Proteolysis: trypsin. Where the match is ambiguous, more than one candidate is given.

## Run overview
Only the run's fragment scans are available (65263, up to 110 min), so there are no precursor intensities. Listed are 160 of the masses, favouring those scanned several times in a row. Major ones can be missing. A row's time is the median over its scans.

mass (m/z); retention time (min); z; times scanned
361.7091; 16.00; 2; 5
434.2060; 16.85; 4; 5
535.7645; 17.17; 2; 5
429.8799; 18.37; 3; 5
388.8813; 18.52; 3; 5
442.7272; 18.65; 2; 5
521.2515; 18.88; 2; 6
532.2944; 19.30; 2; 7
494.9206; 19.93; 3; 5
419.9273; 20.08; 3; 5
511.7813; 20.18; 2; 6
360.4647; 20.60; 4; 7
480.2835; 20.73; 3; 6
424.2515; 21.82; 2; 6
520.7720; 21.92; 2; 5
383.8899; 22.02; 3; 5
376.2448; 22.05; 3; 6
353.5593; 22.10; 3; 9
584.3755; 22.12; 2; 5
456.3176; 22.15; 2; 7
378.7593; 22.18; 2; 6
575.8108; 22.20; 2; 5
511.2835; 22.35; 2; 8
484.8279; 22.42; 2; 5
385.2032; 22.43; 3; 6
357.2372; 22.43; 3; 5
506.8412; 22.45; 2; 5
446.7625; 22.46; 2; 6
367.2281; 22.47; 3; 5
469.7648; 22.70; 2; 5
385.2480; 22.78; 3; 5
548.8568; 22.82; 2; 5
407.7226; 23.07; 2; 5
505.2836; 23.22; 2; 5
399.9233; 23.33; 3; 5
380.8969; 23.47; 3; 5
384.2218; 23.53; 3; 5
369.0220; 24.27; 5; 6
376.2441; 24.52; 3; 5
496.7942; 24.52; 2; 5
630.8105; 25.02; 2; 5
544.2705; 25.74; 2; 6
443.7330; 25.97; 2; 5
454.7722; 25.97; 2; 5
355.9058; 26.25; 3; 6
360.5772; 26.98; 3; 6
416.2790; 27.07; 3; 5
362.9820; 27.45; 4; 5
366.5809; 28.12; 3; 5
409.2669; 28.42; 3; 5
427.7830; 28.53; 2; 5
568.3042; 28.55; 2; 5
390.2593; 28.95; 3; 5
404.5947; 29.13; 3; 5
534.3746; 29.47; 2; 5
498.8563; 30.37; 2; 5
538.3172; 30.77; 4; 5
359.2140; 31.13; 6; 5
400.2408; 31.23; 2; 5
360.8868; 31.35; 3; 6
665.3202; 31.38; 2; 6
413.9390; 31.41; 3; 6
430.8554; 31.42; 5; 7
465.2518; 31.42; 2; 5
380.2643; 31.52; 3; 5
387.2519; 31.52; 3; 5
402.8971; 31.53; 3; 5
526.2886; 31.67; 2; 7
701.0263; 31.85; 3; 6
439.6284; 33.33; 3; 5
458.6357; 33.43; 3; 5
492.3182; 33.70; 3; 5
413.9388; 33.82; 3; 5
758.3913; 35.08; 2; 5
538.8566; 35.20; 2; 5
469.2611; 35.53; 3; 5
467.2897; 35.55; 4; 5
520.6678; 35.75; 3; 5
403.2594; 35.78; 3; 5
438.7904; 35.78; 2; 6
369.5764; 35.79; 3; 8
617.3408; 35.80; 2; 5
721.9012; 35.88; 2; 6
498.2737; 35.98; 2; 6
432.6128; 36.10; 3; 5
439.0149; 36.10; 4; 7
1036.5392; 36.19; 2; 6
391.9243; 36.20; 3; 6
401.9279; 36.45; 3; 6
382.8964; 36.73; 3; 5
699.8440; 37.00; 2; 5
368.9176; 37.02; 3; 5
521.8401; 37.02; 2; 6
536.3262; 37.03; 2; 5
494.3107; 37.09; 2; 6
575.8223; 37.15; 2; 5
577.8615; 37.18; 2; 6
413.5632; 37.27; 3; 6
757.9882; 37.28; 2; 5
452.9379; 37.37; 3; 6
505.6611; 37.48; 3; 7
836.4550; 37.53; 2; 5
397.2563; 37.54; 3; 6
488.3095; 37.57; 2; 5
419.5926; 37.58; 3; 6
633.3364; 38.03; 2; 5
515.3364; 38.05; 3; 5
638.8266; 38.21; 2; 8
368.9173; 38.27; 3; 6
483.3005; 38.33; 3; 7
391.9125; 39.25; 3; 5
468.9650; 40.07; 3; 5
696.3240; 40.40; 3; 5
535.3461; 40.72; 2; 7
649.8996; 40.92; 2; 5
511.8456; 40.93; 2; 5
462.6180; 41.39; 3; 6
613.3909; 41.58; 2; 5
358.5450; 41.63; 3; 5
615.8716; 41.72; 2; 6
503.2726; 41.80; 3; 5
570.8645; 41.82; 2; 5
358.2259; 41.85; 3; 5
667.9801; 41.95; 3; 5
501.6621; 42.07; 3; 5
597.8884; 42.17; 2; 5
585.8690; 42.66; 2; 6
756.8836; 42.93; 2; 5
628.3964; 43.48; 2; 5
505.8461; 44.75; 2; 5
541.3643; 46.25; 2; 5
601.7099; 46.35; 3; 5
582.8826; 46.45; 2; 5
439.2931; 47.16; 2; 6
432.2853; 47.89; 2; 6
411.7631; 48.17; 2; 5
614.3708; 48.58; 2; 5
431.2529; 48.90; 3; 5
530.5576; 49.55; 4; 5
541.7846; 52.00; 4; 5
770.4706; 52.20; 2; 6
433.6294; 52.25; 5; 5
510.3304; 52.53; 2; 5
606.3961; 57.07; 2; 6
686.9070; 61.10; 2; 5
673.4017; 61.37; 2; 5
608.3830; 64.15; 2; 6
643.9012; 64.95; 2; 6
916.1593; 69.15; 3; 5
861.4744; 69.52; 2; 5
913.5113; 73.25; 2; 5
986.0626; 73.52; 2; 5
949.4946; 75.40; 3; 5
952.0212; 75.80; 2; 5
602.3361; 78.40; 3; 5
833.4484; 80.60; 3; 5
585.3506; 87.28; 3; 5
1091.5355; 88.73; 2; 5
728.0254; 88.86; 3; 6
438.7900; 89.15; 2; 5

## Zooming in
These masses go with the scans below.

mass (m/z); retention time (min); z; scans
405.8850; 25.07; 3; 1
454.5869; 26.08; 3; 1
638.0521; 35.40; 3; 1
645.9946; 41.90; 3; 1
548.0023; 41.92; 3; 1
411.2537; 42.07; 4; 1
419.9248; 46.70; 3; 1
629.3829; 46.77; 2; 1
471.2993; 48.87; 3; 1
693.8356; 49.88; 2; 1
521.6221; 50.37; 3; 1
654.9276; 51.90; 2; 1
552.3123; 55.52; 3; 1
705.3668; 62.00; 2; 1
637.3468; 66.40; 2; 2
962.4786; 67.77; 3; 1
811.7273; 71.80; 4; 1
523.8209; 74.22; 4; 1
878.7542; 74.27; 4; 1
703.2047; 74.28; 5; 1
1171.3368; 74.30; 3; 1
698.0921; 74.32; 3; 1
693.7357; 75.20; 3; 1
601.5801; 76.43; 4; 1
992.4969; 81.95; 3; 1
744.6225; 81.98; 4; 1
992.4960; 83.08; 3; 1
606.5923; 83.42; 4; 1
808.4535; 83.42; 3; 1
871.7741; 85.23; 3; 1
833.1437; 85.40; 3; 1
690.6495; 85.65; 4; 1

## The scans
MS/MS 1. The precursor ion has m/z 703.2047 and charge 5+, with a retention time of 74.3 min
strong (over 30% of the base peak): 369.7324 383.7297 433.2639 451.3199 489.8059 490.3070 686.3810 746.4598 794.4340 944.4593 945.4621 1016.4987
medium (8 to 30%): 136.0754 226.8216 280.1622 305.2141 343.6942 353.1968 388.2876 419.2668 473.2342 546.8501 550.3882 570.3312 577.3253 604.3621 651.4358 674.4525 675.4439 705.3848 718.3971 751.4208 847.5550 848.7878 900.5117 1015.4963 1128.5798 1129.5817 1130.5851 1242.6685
Match: (tmtpro)-GSQQLQLK(tmtpro)PGESAFIAANESPVTVK(tmtpro) (90%)
Ion assignments:
451.3199	y1
550.3882	y2
651.4358	y3
847.5550	y5
577.3253	b3
705.3848	b4
746.4598	b8 2+
305.2141	cleaved tag
Probable co-eluting peptide: (tmtpro)-HAGPVVLIAPDMQNALR (3+), giving b3 570.3312, y8 944.4593, y9 1015.4963, y10 1128.5798

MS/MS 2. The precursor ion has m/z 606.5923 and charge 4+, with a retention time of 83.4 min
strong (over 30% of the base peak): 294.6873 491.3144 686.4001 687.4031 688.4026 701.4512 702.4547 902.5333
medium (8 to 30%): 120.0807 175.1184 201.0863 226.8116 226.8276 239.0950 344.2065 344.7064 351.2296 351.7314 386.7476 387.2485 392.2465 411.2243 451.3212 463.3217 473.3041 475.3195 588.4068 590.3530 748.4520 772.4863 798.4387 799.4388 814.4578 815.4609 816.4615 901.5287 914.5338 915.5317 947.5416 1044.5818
Match: (tmtpro)-LGLTEEFILAM(ox)HPEAK(tmtpro) (90%)
Ion assignments:
451.3212	y1
748.4520	y4
475.3195	b2
588.4068	b3
947.5416	b6
120.0807	immonium F
Probable co-eluting peptide: (tmtpro)-SVPLAEVQPGMLLR (3+), giving y1 175.1184, b2 491.3144, y6 686.4001, b4 701.4512, b5 772.4863, y7 814.4578, b6 901.5287

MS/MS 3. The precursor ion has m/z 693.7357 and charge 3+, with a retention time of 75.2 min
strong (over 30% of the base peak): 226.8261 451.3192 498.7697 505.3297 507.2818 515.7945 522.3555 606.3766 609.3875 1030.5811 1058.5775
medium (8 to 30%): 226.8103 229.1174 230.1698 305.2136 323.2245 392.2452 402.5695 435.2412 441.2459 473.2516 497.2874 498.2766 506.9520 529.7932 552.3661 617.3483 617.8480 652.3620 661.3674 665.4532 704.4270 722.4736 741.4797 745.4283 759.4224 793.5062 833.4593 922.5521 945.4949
Match: (tmtpro)-SLTND(-h2o)QIVEALSAK(tmtpro) (80%); or something else (20%)
Ion assignments:
451.3192	y1
522.3555	y2
609.3875	y3
722.4736	y4
793.5062	y5
922.5521	y6
392.2452	b1
505.3297	b2
606.3766	b3
945.4949	b6
1058.5775	b7
1030.5811	a7
305.2136	cleaved tag

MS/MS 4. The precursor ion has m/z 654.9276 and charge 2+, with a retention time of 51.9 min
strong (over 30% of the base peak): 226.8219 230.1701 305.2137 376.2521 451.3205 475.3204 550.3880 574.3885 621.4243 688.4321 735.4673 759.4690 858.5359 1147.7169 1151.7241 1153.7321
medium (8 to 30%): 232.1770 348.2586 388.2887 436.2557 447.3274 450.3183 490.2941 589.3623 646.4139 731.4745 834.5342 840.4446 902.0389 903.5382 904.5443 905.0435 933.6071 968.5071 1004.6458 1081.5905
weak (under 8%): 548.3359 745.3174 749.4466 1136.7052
Match: (tmtpro)-AVVNAVK(tmtpro) (99%)
Ion assignments:
451.3205	y1
550.3880	y2
621.4243	y3
735.4673	y4
834.5342	y5
933.6071	y6
376.2521	b1
475.3204	b2
574.3885	b3
688.4321	b4
759.4690	b5
858.5359	b6
348.2586	a1
447.3274	a2
731.4745	a5
646.4139	p-NH3 2+
305.2137	cleaved tag

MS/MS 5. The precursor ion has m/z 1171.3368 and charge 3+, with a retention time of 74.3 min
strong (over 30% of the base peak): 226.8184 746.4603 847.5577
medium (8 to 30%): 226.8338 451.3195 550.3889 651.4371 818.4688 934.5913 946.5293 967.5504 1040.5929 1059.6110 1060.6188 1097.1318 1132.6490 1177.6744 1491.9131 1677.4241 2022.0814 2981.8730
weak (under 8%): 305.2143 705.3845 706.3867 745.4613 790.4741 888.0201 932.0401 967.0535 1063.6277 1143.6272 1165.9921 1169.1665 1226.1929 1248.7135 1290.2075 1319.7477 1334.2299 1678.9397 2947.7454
Same neutral mass as scan 1, in a different charge state and at about the same time. Recurring here: that scan's b4, b8 2+, y1, y2, y3 and y5.
Match: (tmtpro)-GSQQLQLK(tmtpro)PGESAFIAANESPVTVK(tmtpro) (99%)
Ion assignments:
451.3195	y1
550.3889	y2
651.4371	y3
847.5577	y5
934.5913	y6
1063.6277	y7
1177.6744	y8
1248.7135	y9
1319.7477	y10
705.3845	b4
818.4688	b5
946.5293	b6
1059.6110	b7
1491.9131	b8
746.4603	b8 2+
888.0201	b11 2+
967.0535	b13 2+
1040.5929	b14 2+
1097.1318	b15 2+
1132.6490	b16 2+
790.4741	a5
305.2143	cleaved tag
967.5504	b13 2+ M+1
1060.6188	b7 M+1

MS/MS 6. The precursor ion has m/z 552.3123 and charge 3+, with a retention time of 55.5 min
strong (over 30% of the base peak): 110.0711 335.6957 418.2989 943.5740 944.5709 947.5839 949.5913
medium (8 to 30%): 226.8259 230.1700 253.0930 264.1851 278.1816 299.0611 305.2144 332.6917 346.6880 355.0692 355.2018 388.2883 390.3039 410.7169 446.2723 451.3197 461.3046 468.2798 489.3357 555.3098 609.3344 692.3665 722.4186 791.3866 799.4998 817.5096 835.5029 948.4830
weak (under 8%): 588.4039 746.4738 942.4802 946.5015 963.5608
Match: (tmtpro)-YSHQLLYATVR (99%)
Ion assignments:
446.2723	y4
609.3344	y5
722.4186	y6
835.5029	y7
963.5608	y8
468.2798	b1
555.3098	b2
692.3665	b3
346.6880	b3 2+
410.7169	b4 2+
110.0711	immonium H
305.2144	cleaved tag

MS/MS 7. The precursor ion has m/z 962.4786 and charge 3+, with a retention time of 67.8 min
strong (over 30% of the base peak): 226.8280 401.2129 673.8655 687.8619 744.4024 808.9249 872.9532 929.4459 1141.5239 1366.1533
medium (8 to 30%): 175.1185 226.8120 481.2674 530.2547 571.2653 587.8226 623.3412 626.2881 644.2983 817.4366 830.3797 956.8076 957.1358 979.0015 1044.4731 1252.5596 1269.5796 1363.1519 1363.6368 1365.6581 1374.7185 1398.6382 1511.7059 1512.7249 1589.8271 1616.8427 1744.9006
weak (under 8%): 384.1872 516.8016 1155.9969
Match: (tmtpro)-ERLEEVNAELEQPDVWNEPER (99%)
Ion assignments:
175.1185	y1
401.2129	y3
530.2547	y4
644.2983	y5
830.3797	y6
929.4459	y7
1044.4731	y8
1141.5239	y9
571.2653	y9 2+
1269.5796	y10
1398.6382	y11
1511.7059	y12
481.2674	b5 2+
587.8226	b7 2+
623.3412	b8 2+
1374.7185	b9
687.8619	b9 2+
744.4024	b10 2+
1616.8427	b11
808.9249	b11 2+
1744.9006	b12
872.9532	b12 2+
979.0015	b14 2+
384.1872	y3-NH3
626.2881	y5-H2O
1252.5596	y10-NH3
956.8076	p-NH3 3+
957.1358	p-NH3 3+ M+1

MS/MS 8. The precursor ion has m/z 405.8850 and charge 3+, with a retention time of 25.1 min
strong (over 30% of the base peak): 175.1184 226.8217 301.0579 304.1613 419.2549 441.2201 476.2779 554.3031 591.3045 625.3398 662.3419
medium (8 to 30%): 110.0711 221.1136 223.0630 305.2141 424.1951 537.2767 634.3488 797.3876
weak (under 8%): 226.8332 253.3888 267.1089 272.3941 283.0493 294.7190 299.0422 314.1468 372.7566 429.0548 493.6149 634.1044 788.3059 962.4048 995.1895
Match: (tmtpro)-NGDALHER (99%)
Ion assignments:
175.1184	y1
304.1613	y2
441.2201	y3
221.1136	y3 2+
554.3031	y4
625.3398	y5
797.3876	y7
419.2549	b1
476.2779	b2
591.3045	b3
662.3419	b4
424.1951	y3-NH3
537.2767	y4-NH3
634.3488	a4
267.1089	int. HE
110.0711	immonium H
305.2141	cleaved tag

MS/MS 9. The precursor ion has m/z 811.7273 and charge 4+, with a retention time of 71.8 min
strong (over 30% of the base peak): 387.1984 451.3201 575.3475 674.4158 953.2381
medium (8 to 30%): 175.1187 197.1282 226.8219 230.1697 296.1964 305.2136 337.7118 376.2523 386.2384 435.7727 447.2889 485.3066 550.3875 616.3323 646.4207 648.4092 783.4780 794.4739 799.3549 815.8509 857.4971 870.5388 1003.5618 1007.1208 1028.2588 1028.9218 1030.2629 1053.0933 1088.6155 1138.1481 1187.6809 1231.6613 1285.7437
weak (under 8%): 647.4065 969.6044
Match: (tmtpro)-AAQVPVVVAVNK(tmtpro)IDK(tmtpro)PEADPDR (99%)
Ion assignments:
175.1187	y1
387.1984	y3
799.3549	y7
1231.6613	y8
616.3323	y8 2+
1003.5618	y12 2+
1053.0933	y13 2+
1088.6155	y14 2+
1138.1481	y15 2+
1187.6809	y16 2+
1285.7437	y18 2+
857.4971	y18 3+
376.2523	b1
447.2889	b2
575.3475	b3
674.4158	b4
870.5388	b6
969.6044	b7
1007.1208	b14 2+
815.8509	b15 3+
953.2381	b19 3+
646.4207	a4
197.1282	int. VP
296.1964	int. VPV
305.2136	cleaved tag

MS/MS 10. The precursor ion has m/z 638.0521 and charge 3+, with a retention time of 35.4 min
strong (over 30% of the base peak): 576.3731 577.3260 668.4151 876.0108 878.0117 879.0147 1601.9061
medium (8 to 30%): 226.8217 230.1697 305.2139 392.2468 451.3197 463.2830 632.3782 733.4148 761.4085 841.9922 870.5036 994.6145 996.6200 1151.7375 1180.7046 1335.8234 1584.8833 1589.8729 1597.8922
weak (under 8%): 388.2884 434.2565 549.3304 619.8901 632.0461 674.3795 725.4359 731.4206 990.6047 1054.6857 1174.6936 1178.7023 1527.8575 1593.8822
Match: (tmtpro)-SANPSPGNK(tmtpro)K(tmtpro) (99%)
Ion assignments:
451.3197	y1
1054.6857	y4
1151.7375	y5
576.3731	y5 2+
619.8901	y6 2+
1335.8234	y7
668.4151	y7 2+
725.4359	y8 2+
392.2468	b1
463.2830	b2
577.3260	b3
674.3795	b4
761.4085	b5
731.4206	b9 2+
549.3304	a3
733.4148	a5
632.0461	p-H2O 3+
632.3782	p-NH3 3+
305.2139	cleaved tag

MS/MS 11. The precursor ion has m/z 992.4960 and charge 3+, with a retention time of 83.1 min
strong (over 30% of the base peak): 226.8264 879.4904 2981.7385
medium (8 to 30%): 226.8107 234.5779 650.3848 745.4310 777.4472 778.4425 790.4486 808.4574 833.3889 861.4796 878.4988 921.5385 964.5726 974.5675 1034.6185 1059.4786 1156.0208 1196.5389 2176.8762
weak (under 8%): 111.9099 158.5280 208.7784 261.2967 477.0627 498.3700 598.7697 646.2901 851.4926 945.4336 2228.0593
Match: (tmtpro)-MTIGTILM(ox)EPMQIHNIGENNNER (85%); or something else (15%)
Ion assignments:
646.2901	y5
945.4336	y8
1059.4786	y9
1196.5389	y10
598.7697	y10 2+
833.3889	y14 2+
650.3848	b3
808.4574	b5
921.5385	b6
1034.6185	b7
790.4486	b5-H2O

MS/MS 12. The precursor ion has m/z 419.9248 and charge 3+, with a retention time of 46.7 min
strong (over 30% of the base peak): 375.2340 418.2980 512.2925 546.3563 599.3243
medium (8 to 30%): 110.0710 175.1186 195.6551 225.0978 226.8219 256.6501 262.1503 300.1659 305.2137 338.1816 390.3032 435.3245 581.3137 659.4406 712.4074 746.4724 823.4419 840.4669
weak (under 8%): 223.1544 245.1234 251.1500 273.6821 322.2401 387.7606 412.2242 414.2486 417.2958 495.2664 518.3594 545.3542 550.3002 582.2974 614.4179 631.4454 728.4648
Match: (tmtpro)-IQISHISR (99%)
Ion assignments:
175.1186	y1
262.1503	y2
375.2340	y3
512.2925	y4
256.6501	y4 2+
599.3243	y5
300.1659	y5 2+
712.4074	y6
840.4669	y7
418.2980	b1
546.3563	b2
659.4406	b3
746.4724	b4
245.1234	y2-NH3
495.2664	y4-NH3
581.3137	y5-H2O
582.2974	y5-NH3
823.4419	y7-NH3
412.2242	y7-NH3 2+
728.4648	b4-H2O
390.3032	a1
518.3594	a2
631.4454	a3
414.2486	p-NH3 3+
223.1544	int. HI-CO
225.0978	int. SH
251.1500	int. HI
338.1816	int. ISH
110.0710	immonium H
305.2137	cleaved tag

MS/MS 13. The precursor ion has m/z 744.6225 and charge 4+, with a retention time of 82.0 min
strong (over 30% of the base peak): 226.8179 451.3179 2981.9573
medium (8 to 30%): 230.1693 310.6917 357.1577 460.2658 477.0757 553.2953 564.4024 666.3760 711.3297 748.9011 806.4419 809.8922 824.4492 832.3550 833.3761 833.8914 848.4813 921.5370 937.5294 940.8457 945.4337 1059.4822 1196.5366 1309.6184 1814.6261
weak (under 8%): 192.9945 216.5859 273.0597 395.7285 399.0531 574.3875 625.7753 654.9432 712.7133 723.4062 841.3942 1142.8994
The same neutral mass as scan 11, at another charge. A modification may sit on another residue here, which would move the fragments between the two sites. Recurring here: scan 11's y8, y9, y10 and y14 2+.
Match: (tmtpro)-M(ox)TIGTILMEPMQIHNIGENNNER (99%)
Ion assignments:
832.3550	y7
945.4337	y8
1059.4822	y9
1196.5366	y10
1309.6184	y11
833.3761	y14 2+
553.2953	b2
666.3760	b3
723.4062	b4
824.4492	b5
937.5294	b6
806.4419	b5-H2O
357.1577	int. PMQ

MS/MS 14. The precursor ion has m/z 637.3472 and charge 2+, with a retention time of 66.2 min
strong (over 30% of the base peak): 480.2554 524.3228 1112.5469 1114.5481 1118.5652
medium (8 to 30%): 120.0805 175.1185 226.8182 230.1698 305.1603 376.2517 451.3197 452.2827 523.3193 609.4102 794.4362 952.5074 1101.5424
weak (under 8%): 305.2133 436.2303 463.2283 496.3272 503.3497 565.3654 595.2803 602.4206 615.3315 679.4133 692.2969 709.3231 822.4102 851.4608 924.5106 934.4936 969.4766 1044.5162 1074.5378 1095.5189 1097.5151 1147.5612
Match: (tmtpro)-FLNDGTFR (99%)
Ion assignments:
175.1185	y1
480.2554	y4
595.2803	y5
709.3231	y6
822.4102	y7
452.2827	b1
565.3654	b2
679.4133	b3
794.4362	b4
851.4608	b5
952.5074	b6
305.1603	y2-NH3
463.2283	y4-NH3
692.2969	y6-NH3
934.4936	b6-H2O
924.5106	a6
120.0805	immonium F
305.2133	cleaved tag

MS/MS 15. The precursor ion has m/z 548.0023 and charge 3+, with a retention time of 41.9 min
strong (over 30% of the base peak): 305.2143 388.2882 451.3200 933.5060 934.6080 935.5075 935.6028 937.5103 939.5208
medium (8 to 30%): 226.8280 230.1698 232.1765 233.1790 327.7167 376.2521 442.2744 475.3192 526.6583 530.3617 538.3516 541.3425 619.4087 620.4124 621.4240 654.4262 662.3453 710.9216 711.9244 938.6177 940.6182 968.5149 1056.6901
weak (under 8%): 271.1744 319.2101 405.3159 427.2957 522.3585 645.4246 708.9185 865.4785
Match: (tmtpro)-HVLVVDHSK(tmtpro) (99%)
Ion assignments:
451.3200	y1
538.3516	y2
442.2744	b1
541.3425	b2
271.1744	b2 2+
654.4262	b3
327.7167	b3 2+
305.2143	cleaved tag

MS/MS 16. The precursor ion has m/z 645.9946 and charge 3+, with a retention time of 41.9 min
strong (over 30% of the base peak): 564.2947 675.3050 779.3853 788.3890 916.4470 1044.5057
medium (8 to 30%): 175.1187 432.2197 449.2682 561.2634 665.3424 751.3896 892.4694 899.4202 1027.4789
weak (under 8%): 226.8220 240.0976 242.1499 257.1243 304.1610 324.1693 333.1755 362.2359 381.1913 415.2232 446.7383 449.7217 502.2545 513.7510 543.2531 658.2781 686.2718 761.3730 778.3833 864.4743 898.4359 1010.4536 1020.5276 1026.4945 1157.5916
Match: (tmtpro)-GSDTNIQQLNEQER (99%)
Ion assignments:
175.1187	y1
304.1610	y2
432.2197	y3
561.2634	y4
675.3050	y5
788.3890	y6
916.4470	y7
1044.5057	y8
1157.5916	y9
362.2359	b1
449.2682	b2
564.2947	b3
665.3424	b4
779.3853	b5
892.4694	b6
1020.5276	b7
543.2531	y4-H2O
658.2781	y5-NH3
898.4359	y7-H2O
899.4202	y7-NH3
449.7217	y7-H2O 2+
1026.4945	y8-H2O
1027.4789	y8-NH3
513.7510	y8-H2O 2+
761.3730	b5-H2O
751.3896	a5
864.4743	a6
242.1499	int. IQ
257.1243	int. QQ

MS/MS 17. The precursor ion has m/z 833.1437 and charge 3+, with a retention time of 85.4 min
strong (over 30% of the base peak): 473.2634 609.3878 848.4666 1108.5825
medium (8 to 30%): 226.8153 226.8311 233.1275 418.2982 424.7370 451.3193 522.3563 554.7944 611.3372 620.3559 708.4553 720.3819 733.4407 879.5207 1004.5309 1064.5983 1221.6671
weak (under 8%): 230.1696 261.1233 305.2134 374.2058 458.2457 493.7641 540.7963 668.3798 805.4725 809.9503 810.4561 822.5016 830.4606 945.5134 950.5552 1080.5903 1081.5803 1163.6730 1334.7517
Match: (tmtpro)-ISDIDPYIIVNAGNVSAK(tmtpro) (99%)
Ion assignments:
451.3193	y1
522.3563	y2
609.3878	y3
708.4553	y4
822.5016	y5
879.5207	y6
950.5552	y7
1064.5983	y8
1163.6730	y9
418.2982	b1
620.3559	b3
733.4407	b4
848.4666	b5
945.5134	b6
1108.5825	b7
1221.6671	b8
1334.7517	b9
805.4725	y5-NH3
830.4606	b5-H2O
1080.5903	a7
233.1275	int. PY-CO
261.1233	int. PY
374.2058	int. PYI
305.2134	cleaved tag

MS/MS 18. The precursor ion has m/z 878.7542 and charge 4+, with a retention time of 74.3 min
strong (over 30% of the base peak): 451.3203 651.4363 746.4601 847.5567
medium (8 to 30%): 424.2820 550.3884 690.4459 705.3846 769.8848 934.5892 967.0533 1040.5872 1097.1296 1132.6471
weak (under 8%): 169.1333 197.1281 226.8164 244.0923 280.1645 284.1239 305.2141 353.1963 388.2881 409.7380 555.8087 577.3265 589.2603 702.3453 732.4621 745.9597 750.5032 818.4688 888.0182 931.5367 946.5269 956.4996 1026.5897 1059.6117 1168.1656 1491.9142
Same neutral mass as scan 1, in a different charge state and at about the same time. Shared peaks include scan 1's b3, b4, b8 2+, y1, y2, y3 and y5.
Match: (tmtpro)-GSQQLQLK(tmtpro)PGESAFIAANESPVTVK(tmtpro) (99%)
Ion assignments:
451.3203	y1
550.3884	y2
651.4363	y3
750.5032	y4
847.5567	y5
424.2820	y5 2+
934.5892	y6
577.3265	b3
705.3846	b4
818.4688	b5
946.5269	b6
1059.6117	b7
1491.9142	b8
746.4601	b8 2+
888.0182	b11 2+
931.5367	b12 2+
967.0533	b13 2+
1040.5872	b14 2+
1097.1296	b15 2+
1132.6471	b16 2+
1168.1656	b17 2+
169.1333	int. PV-CO
197.1281	int. PV
244.0923	int. NE
284.1239	int. PGE
589.2603	int. PGESAF
305.2141	cleaved tag

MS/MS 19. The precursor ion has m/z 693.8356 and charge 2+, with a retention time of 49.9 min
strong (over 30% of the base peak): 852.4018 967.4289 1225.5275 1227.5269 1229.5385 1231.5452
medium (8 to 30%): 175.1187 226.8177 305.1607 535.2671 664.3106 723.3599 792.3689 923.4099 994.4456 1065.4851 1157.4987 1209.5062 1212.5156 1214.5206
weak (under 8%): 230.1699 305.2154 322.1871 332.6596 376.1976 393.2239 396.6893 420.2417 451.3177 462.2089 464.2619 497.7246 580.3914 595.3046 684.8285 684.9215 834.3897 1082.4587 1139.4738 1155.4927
Match: (tmtpro)-DDEQMAAFR (99%)
Ion assignments:
175.1187	y1
322.1871	y2
393.2239	y3
464.2619	y4
595.3046	y5
723.3599	y6
852.4018	y7
967.4289	y8
420.2417	b1
535.2671	b2
664.3106	b3
792.3689	b4
923.4099	b5
994.4456	b6
1065.4851	b7
305.1607	y2-NH3
376.1976	y3-NH3
834.3897	y7-H2O
684.8285	p-H2O 2+
305.2154	cleaved tag

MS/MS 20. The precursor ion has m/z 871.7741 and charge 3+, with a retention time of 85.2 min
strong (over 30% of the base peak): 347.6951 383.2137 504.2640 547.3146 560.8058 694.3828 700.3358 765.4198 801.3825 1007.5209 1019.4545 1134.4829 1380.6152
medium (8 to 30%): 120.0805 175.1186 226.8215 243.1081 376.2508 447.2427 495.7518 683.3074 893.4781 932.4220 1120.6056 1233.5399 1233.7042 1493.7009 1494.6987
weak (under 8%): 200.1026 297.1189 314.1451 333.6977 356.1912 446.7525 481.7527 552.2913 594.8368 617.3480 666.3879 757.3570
Match: (tmtpro)-AGNFAQNLIFVDSMTPANQDR (99%)
Ion assignments:
175.1186	y1
700.3358	y6
801.3825	y7
932.4220	y8
1019.4545	y9
1134.4829	y10
1233.5399	y11
1380.6152	y12
1493.7009	y13
376.2508	b1
547.3146	b3
694.3828	b4
765.4198	b5
893.4781	b6
1007.5209	b7
1120.6056	b8
683.3074	y6-NH3
666.3879	a4
200.1026	int. AQ
243.1081	int. QN
314.1451	int. AQN
356.1912	int. QNL
120.0805	immonium F
1494.6987	y13 M+1

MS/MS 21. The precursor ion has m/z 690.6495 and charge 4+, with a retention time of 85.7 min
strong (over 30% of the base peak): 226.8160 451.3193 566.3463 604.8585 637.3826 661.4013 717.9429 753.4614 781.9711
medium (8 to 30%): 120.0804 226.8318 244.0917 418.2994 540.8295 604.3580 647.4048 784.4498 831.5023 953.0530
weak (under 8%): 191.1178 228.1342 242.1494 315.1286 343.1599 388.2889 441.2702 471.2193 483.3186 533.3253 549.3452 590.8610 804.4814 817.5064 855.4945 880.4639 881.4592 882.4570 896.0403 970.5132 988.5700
Match: (tmtpro)-LDK(tmtpro)DQLIAGVQDAFADK(tmtpro) (99%)
Ion assignments:
451.3193	y1
566.3463	y2
637.3826	y3
784.4498	y4
855.4945	y5
970.5132	y6
418.2994	b1
533.3253	b2
483.3186	b3 2+
540.8295	b4 2+
604.8585	b5 2+
661.4013	b6 2+
717.9429	b7 2+
753.4614	b8 2+
781.9711	b9 2+
831.5023	b10 2+
953.0530	b12 2+
988.5700	b13 2+
228.1342	int. VQ
242.1494	int. QL
244.0917	int. DQ
315.1286	int. QDA
343.1599	int. VQD
120.0804	immonium F

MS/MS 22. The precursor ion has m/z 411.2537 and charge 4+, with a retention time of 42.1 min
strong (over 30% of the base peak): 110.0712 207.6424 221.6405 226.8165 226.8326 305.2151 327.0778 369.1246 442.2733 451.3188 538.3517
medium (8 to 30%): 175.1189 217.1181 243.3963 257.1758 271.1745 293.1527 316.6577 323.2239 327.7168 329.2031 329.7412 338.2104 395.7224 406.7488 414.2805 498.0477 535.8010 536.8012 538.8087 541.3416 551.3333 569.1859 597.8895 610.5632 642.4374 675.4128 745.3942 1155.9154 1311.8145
The same neutral mass as scan 15, in a different charge state and at about the same time. Shared peaks include that scan's b1, b2, b2 2+, b3 2+, y1 and y2.
Match: (tmtpro)-HVLVVDHSK(tmtpro) (99%)
Ion assignments:
451.3188	y1
538.3517	y2
675.4128	y3
338.2104	y3 2+
395.7224	y4 2+
551.3333	y7 2+
442.2733	b1
221.6405	b1 2+
541.3416	b2
271.1745	b2 2+
327.7168	b3 2+
329.2031	y3-H2O 2+
414.2805	a1
406.7488	p-H2O 4+
110.0712	immonium H
305.2151	cleaved tag

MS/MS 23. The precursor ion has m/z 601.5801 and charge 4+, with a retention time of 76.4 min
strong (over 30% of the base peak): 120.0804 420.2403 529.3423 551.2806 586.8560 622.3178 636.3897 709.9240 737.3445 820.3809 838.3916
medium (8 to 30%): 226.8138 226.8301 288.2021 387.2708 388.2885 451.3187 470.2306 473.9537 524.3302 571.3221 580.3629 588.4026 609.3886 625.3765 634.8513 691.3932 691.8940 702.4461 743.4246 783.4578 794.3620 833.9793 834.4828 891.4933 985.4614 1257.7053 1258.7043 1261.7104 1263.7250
Match: (tmtpro)-DMADTFFVDK(tmtpro)THVLR (99%)
Ion assignments:
288.2021	y2
387.2708	y3
524.3302	y4
625.3765	y5
529.3423	y6 2+
586.8560	y7 2+
636.3897	y8 2+
709.9240	y9 2+
783.4578	y10 2+
833.9793	y11 2+
891.4933	y12 2+
420.2403	b1
551.2806	b2
622.3178	b3
737.3445	b4
838.3916	b5
985.4614	b6
820.3809	b5-H2O
120.0804	immonium F
834.4828	y11 2+ M+1

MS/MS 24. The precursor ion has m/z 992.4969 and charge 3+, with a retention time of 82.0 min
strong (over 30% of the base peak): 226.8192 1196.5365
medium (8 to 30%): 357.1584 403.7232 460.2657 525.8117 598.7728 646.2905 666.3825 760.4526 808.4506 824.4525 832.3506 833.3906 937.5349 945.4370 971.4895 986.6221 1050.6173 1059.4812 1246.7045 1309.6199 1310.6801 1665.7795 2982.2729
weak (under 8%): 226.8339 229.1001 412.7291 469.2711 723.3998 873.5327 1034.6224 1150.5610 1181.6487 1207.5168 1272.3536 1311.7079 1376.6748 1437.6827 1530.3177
The same precursor as scan 11. A modification may sit on another residue here, which would move the fragments between the two sites. Recurring here: scan 11's y5, y8, y9, y10, y10 2+ and y14 2+.
Match: (tmtpro)-M(ox)TIGTILMEPMQIHNIGENNNER (99%)
Ion assignments:
646.2905	y5
832.3506	y7
945.4370	y8
1059.4812	y9
1196.5365	y10
598.7728	y10 2+
1309.6199	y11
1437.6827	y12
1665.7795	y14
833.3906	y14 2+
666.3825	b3
723.3998	b4
824.4525	b5
937.5349	b6
1050.6173	b7
1181.6487	b8
760.4526	b5-CH4SO
873.5327	b6-CH4SO
986.6221	b7-CH4SO
1246.7045	b9-CH4SO
229.1001	int. PM
357.1584	int. PMQ

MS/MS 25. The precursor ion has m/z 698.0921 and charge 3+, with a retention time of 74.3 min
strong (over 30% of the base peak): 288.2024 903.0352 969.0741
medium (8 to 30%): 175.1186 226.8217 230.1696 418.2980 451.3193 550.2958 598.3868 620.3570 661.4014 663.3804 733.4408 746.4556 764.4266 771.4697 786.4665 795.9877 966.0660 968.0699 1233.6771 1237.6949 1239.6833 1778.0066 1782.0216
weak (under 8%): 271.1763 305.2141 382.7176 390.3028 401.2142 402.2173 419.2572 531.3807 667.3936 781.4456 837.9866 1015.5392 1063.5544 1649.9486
Match: (tmtpro)-LINK(tmtpro)EDAVVVDLR (99%)
Ion assignments:
175.1186	y1
288.2024	y2
771.4697	y7
1015.5392	y9
781.4456	y11 2+
837.9866	y12 2+
418.2980	b1
531.3807	b2
661.4014	b6 2+
746.4556	b8 2+
795.9877	b9 2+
903.0352	b11 2+
271.1763	y2-NH3
390.3028	a1
305.2141	cleaved tag
Probable co-eluting peptide: (tmtpro)-NMLTGQNLESTFK(tmtpro) (3+), giving y1 451.3193, b2 550.2958, y2 598.3868, b3 663.3804, b4 764.4266, y4 786.4665, b7 1063.5544

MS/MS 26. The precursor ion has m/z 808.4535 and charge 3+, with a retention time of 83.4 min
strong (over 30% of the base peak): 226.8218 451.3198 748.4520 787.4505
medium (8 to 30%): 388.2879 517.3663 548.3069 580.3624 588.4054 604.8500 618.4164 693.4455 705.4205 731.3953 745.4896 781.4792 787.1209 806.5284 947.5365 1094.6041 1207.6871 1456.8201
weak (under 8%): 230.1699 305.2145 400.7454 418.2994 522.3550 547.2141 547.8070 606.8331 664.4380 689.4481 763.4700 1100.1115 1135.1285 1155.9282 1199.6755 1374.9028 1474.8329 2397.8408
Same neutral mass as scan 2, in a different charge state and at about the same time. The peaks in common include scan 2's b3, b6, y1 and y4.
Match: (tmtpro)-LGLTEEFILAM(ox)HPEAK(tmtpro) (99%)
Ion assignments:
451.3198	y1
522.3550	y2
748.4520	y4
418.2994	b1
588.4054	b3
689.4481	b4
947.5365	b6
1094.6041	b7
1207.6871	b8
787.1209	p-CH4SO 3+
305.2145	cleaved tag
787.4505	p-CH4SO 3+ M+1

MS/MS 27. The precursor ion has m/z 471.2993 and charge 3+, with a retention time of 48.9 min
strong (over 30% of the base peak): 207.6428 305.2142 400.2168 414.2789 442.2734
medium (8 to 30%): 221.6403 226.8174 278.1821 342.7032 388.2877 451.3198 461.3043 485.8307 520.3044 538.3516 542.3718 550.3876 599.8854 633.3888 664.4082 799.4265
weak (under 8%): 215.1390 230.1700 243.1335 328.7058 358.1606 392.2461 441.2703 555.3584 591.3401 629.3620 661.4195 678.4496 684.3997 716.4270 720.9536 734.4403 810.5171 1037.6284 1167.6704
Match: (tmtpro)-SQLTQVK(tmtpro) (85%); or something else (15%)
Ion assignments:
451.3198	y1
550.3876	y2
678.4496	y3
392.2461	b1
520.3044	b2
633.3888	b3
734.4403	b4
661.4195	y3-NH3
716.4270	b4-H2O
305.2142	cleaved tag

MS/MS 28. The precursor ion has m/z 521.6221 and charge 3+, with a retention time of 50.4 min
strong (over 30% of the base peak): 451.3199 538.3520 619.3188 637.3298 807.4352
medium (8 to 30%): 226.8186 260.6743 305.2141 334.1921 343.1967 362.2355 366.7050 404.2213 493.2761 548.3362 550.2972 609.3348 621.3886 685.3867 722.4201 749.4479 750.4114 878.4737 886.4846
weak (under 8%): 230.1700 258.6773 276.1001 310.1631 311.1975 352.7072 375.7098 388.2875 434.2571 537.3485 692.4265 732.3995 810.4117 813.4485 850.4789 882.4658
Match: (tmtpro)-GMGSLGAM(ox)SK(tmtpro) (99%)
Ion assignments:
451.3199	y1
538.3520	y2
685.3867	y3
343.1967	y3 2+
813.4485	y5
362.2355	b1
493.2761	b2
550.2972	b3
637.3298	b4
750.4114	b5
807.4352	b6
878.4737	b7
260.6743	y2-H2O 2+
621.3886	y3-CH4SO
311.1975	y3-CH4SO 2+
334.1921	y3-H2O 2+
692.4265	y4-CH4SO
749.4479	y5-CH4SO
619.3188	b4-H2O
732.3995	b5-H2O
609.3348	a4
722.4201	a5
850.4789	a7
276.1001	int. MGS
305.2141	cleaved tag

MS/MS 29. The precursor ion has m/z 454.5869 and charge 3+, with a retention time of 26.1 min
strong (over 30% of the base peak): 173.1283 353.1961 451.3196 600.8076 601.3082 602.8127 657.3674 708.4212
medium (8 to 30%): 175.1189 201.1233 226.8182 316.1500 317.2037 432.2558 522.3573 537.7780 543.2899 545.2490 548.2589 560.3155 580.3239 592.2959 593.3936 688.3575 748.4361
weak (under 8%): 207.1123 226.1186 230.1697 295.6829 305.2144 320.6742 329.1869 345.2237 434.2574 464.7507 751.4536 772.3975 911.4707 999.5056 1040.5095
Match: (tmtpro)-ERDPQSGIR (99%)
Ion assignments:
175.1189	y1
345.2237	y3
432.2558	y4
560.3155	y5
657.3674	y6
329.1869	y6 2+
772.3975	y7
464.7507	y8 2+
434.2574	b1
295.6829	b2 2+
353.1961	b3 2+
537.7780	b7 2+
543.2899	y5-NH3
320.6742	y6-NH3 2+
911.4707	y8-NH3
688.3575	b3-NH3
226.1186	int. PQ
305.2144	cleaved tag

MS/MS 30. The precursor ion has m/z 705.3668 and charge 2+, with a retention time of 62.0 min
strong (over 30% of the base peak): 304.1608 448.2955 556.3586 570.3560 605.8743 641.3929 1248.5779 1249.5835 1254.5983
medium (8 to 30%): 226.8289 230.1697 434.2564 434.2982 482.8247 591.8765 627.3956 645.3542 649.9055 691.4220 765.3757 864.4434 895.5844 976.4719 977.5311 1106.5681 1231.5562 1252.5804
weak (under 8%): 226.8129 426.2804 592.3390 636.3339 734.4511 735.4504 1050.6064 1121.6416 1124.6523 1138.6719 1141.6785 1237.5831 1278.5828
Match: (tmtpro)-EMAEVLEER (99%)
Ion assignments:
304.1608	y2
645.3542	y5
976.4719	y8
434.2564	b1
636.3339	b3
765.3757	b4
864.4434	b5
977.5311	b6
1106.5681	b7

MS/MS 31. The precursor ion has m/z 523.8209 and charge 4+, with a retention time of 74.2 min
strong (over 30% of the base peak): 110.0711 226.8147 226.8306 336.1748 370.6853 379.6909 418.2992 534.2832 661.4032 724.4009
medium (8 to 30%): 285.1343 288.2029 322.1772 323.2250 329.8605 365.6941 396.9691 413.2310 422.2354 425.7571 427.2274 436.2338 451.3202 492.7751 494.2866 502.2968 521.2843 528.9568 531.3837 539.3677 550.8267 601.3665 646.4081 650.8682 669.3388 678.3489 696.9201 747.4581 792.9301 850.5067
The same neutral mass as scan 25, in a different charge state and at about the same time. The peaks in common include scan 25's b1, b2, b6 2+ and y2.
Match: (tmtpro)-LINK(tmtpro)EDAVVVDLR (99%)
Ion assignments:
288.2029	y2
502.2968	y4
601.3665	y5
418.2992	b1
531.3837	b2
539.3677	b4 2+
661.4032	b6 2+
696.9201	b7 2+

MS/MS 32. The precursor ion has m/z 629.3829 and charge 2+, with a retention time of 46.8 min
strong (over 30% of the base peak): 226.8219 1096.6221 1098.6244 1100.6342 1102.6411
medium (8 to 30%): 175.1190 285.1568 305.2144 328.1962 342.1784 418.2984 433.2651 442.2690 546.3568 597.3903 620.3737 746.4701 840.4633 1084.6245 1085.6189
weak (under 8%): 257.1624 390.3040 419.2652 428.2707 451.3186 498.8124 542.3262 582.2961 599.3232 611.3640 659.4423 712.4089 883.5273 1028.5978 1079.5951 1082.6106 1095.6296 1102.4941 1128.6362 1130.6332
The same neutral mass as scan 12, in a different charge state and at about the same time. The peaks in common include scan 12's b1, b2, b3, b4, y1, y5, y6 and y7.
Match: (tmtpro)-IQISHISR (99%)
Ion assignments:
175.1190	y1
599.3232	y5
712.4089	y6
840.4633	y7
418.2984	b1
546.3568	b2
659.4423	b3
746.4701	b4
883.5273	b5
442.2690	b5 2+
498.8124	b6 2+
542.3262	b7 2+
582.2961	y5-NH3
433.2651	b5-H2O 2+
390.3040	a1
620.3737	p-H2O 2+
305.2144	cleaved tag

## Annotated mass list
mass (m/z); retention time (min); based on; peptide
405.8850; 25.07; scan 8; (tmtpro)-NGDALHER
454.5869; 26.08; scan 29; (tmtpro)-ERDPQSGIR
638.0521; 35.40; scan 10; (tmtpro)-SANPSPGNK(tmtpro)K(tmtpro)
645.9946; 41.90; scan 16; (tmtpro)-GSDTNIQQLNEQER
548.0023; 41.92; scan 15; (tmtpro)-HVLVVDHSK(tmtpro)
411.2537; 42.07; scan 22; (tmtpro)-HVLVVDHSK(tmtpro)
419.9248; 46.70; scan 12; (tmtpro)-IQISHISR
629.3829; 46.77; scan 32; (tmtpro)-IQISHISR
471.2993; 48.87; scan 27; (tmtpro)-SQLTQVK(tmtpro)
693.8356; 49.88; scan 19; (tmtpro)-DDEQMAAFR
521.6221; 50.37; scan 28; (tmtpro)-GMGSLGAM(ox)SK(tmtpro)
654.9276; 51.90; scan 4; (tmtpro)-AVVNAVK(tmtpro)
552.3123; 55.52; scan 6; (tmtpro)-YSHQLLYATVR
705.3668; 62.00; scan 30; (tmtpro)-EMAEVLEER
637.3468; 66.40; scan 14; (tmtpro)-FLNDGTFR
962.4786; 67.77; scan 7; (tmtpro)-ERLEEVNAELEQPDVWNEPER
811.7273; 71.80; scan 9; (tmtpro)-AAQVPVVVAVNK(tmtpro)IDK(tmtpro)PEADPDR
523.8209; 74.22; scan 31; (tmtpro)-LINK(tmtpro)EDAVVVDLR
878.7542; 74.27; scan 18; (tmtpro)-GSQQLQLK(tmtpro)PGESAFIAANESPVTVK(tmtpro)
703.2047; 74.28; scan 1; (tmtpro)-GSQQLQLK(tmtpro)PGESAFIAANESPVTVK(tmtpro)
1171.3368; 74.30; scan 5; (tmtpro)-GSQQLQLK(tmtpro)PGESAFIAANESPVTVK(tmtpro)
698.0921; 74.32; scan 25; (tmtpro)-LINK(tmtpro)EDAVVVDLR
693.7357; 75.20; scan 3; (tmtpro)-SLTND(-h2o)QIVEALSAK(tmtpro) (uncertain)
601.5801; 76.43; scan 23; (tmtpro)-DMADTFFVDK(tmtpro)THVLR
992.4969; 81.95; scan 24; (tmtpro)-M(ox)TIGTILMEPMQIHNIGENNNER
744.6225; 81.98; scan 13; (tmtpro)-M(ox)TIGTILMEPMQIHNIGENNNER
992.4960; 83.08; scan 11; (tmtpro)-MTIGTILM(ox)EPMQIHNIGENNNER
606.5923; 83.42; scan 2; (tmtpro)-LGLTEEFILAM(ox)HPEAK(tmtpro)
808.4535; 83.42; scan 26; (tmtpro)-LGLTEEFILAM(ox)HPEAK(tmtpro)
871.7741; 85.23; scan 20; (tmtpro)-AGNFAQNLIFVDSMTPANQDR
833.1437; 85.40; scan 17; (tmtpro)-ISDIDPYIIVNAGNVSAK(tmtpro)
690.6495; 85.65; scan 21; (tmtpro)-LDK(tmtpro)DQLIAGVQDAFADK(tmtpro)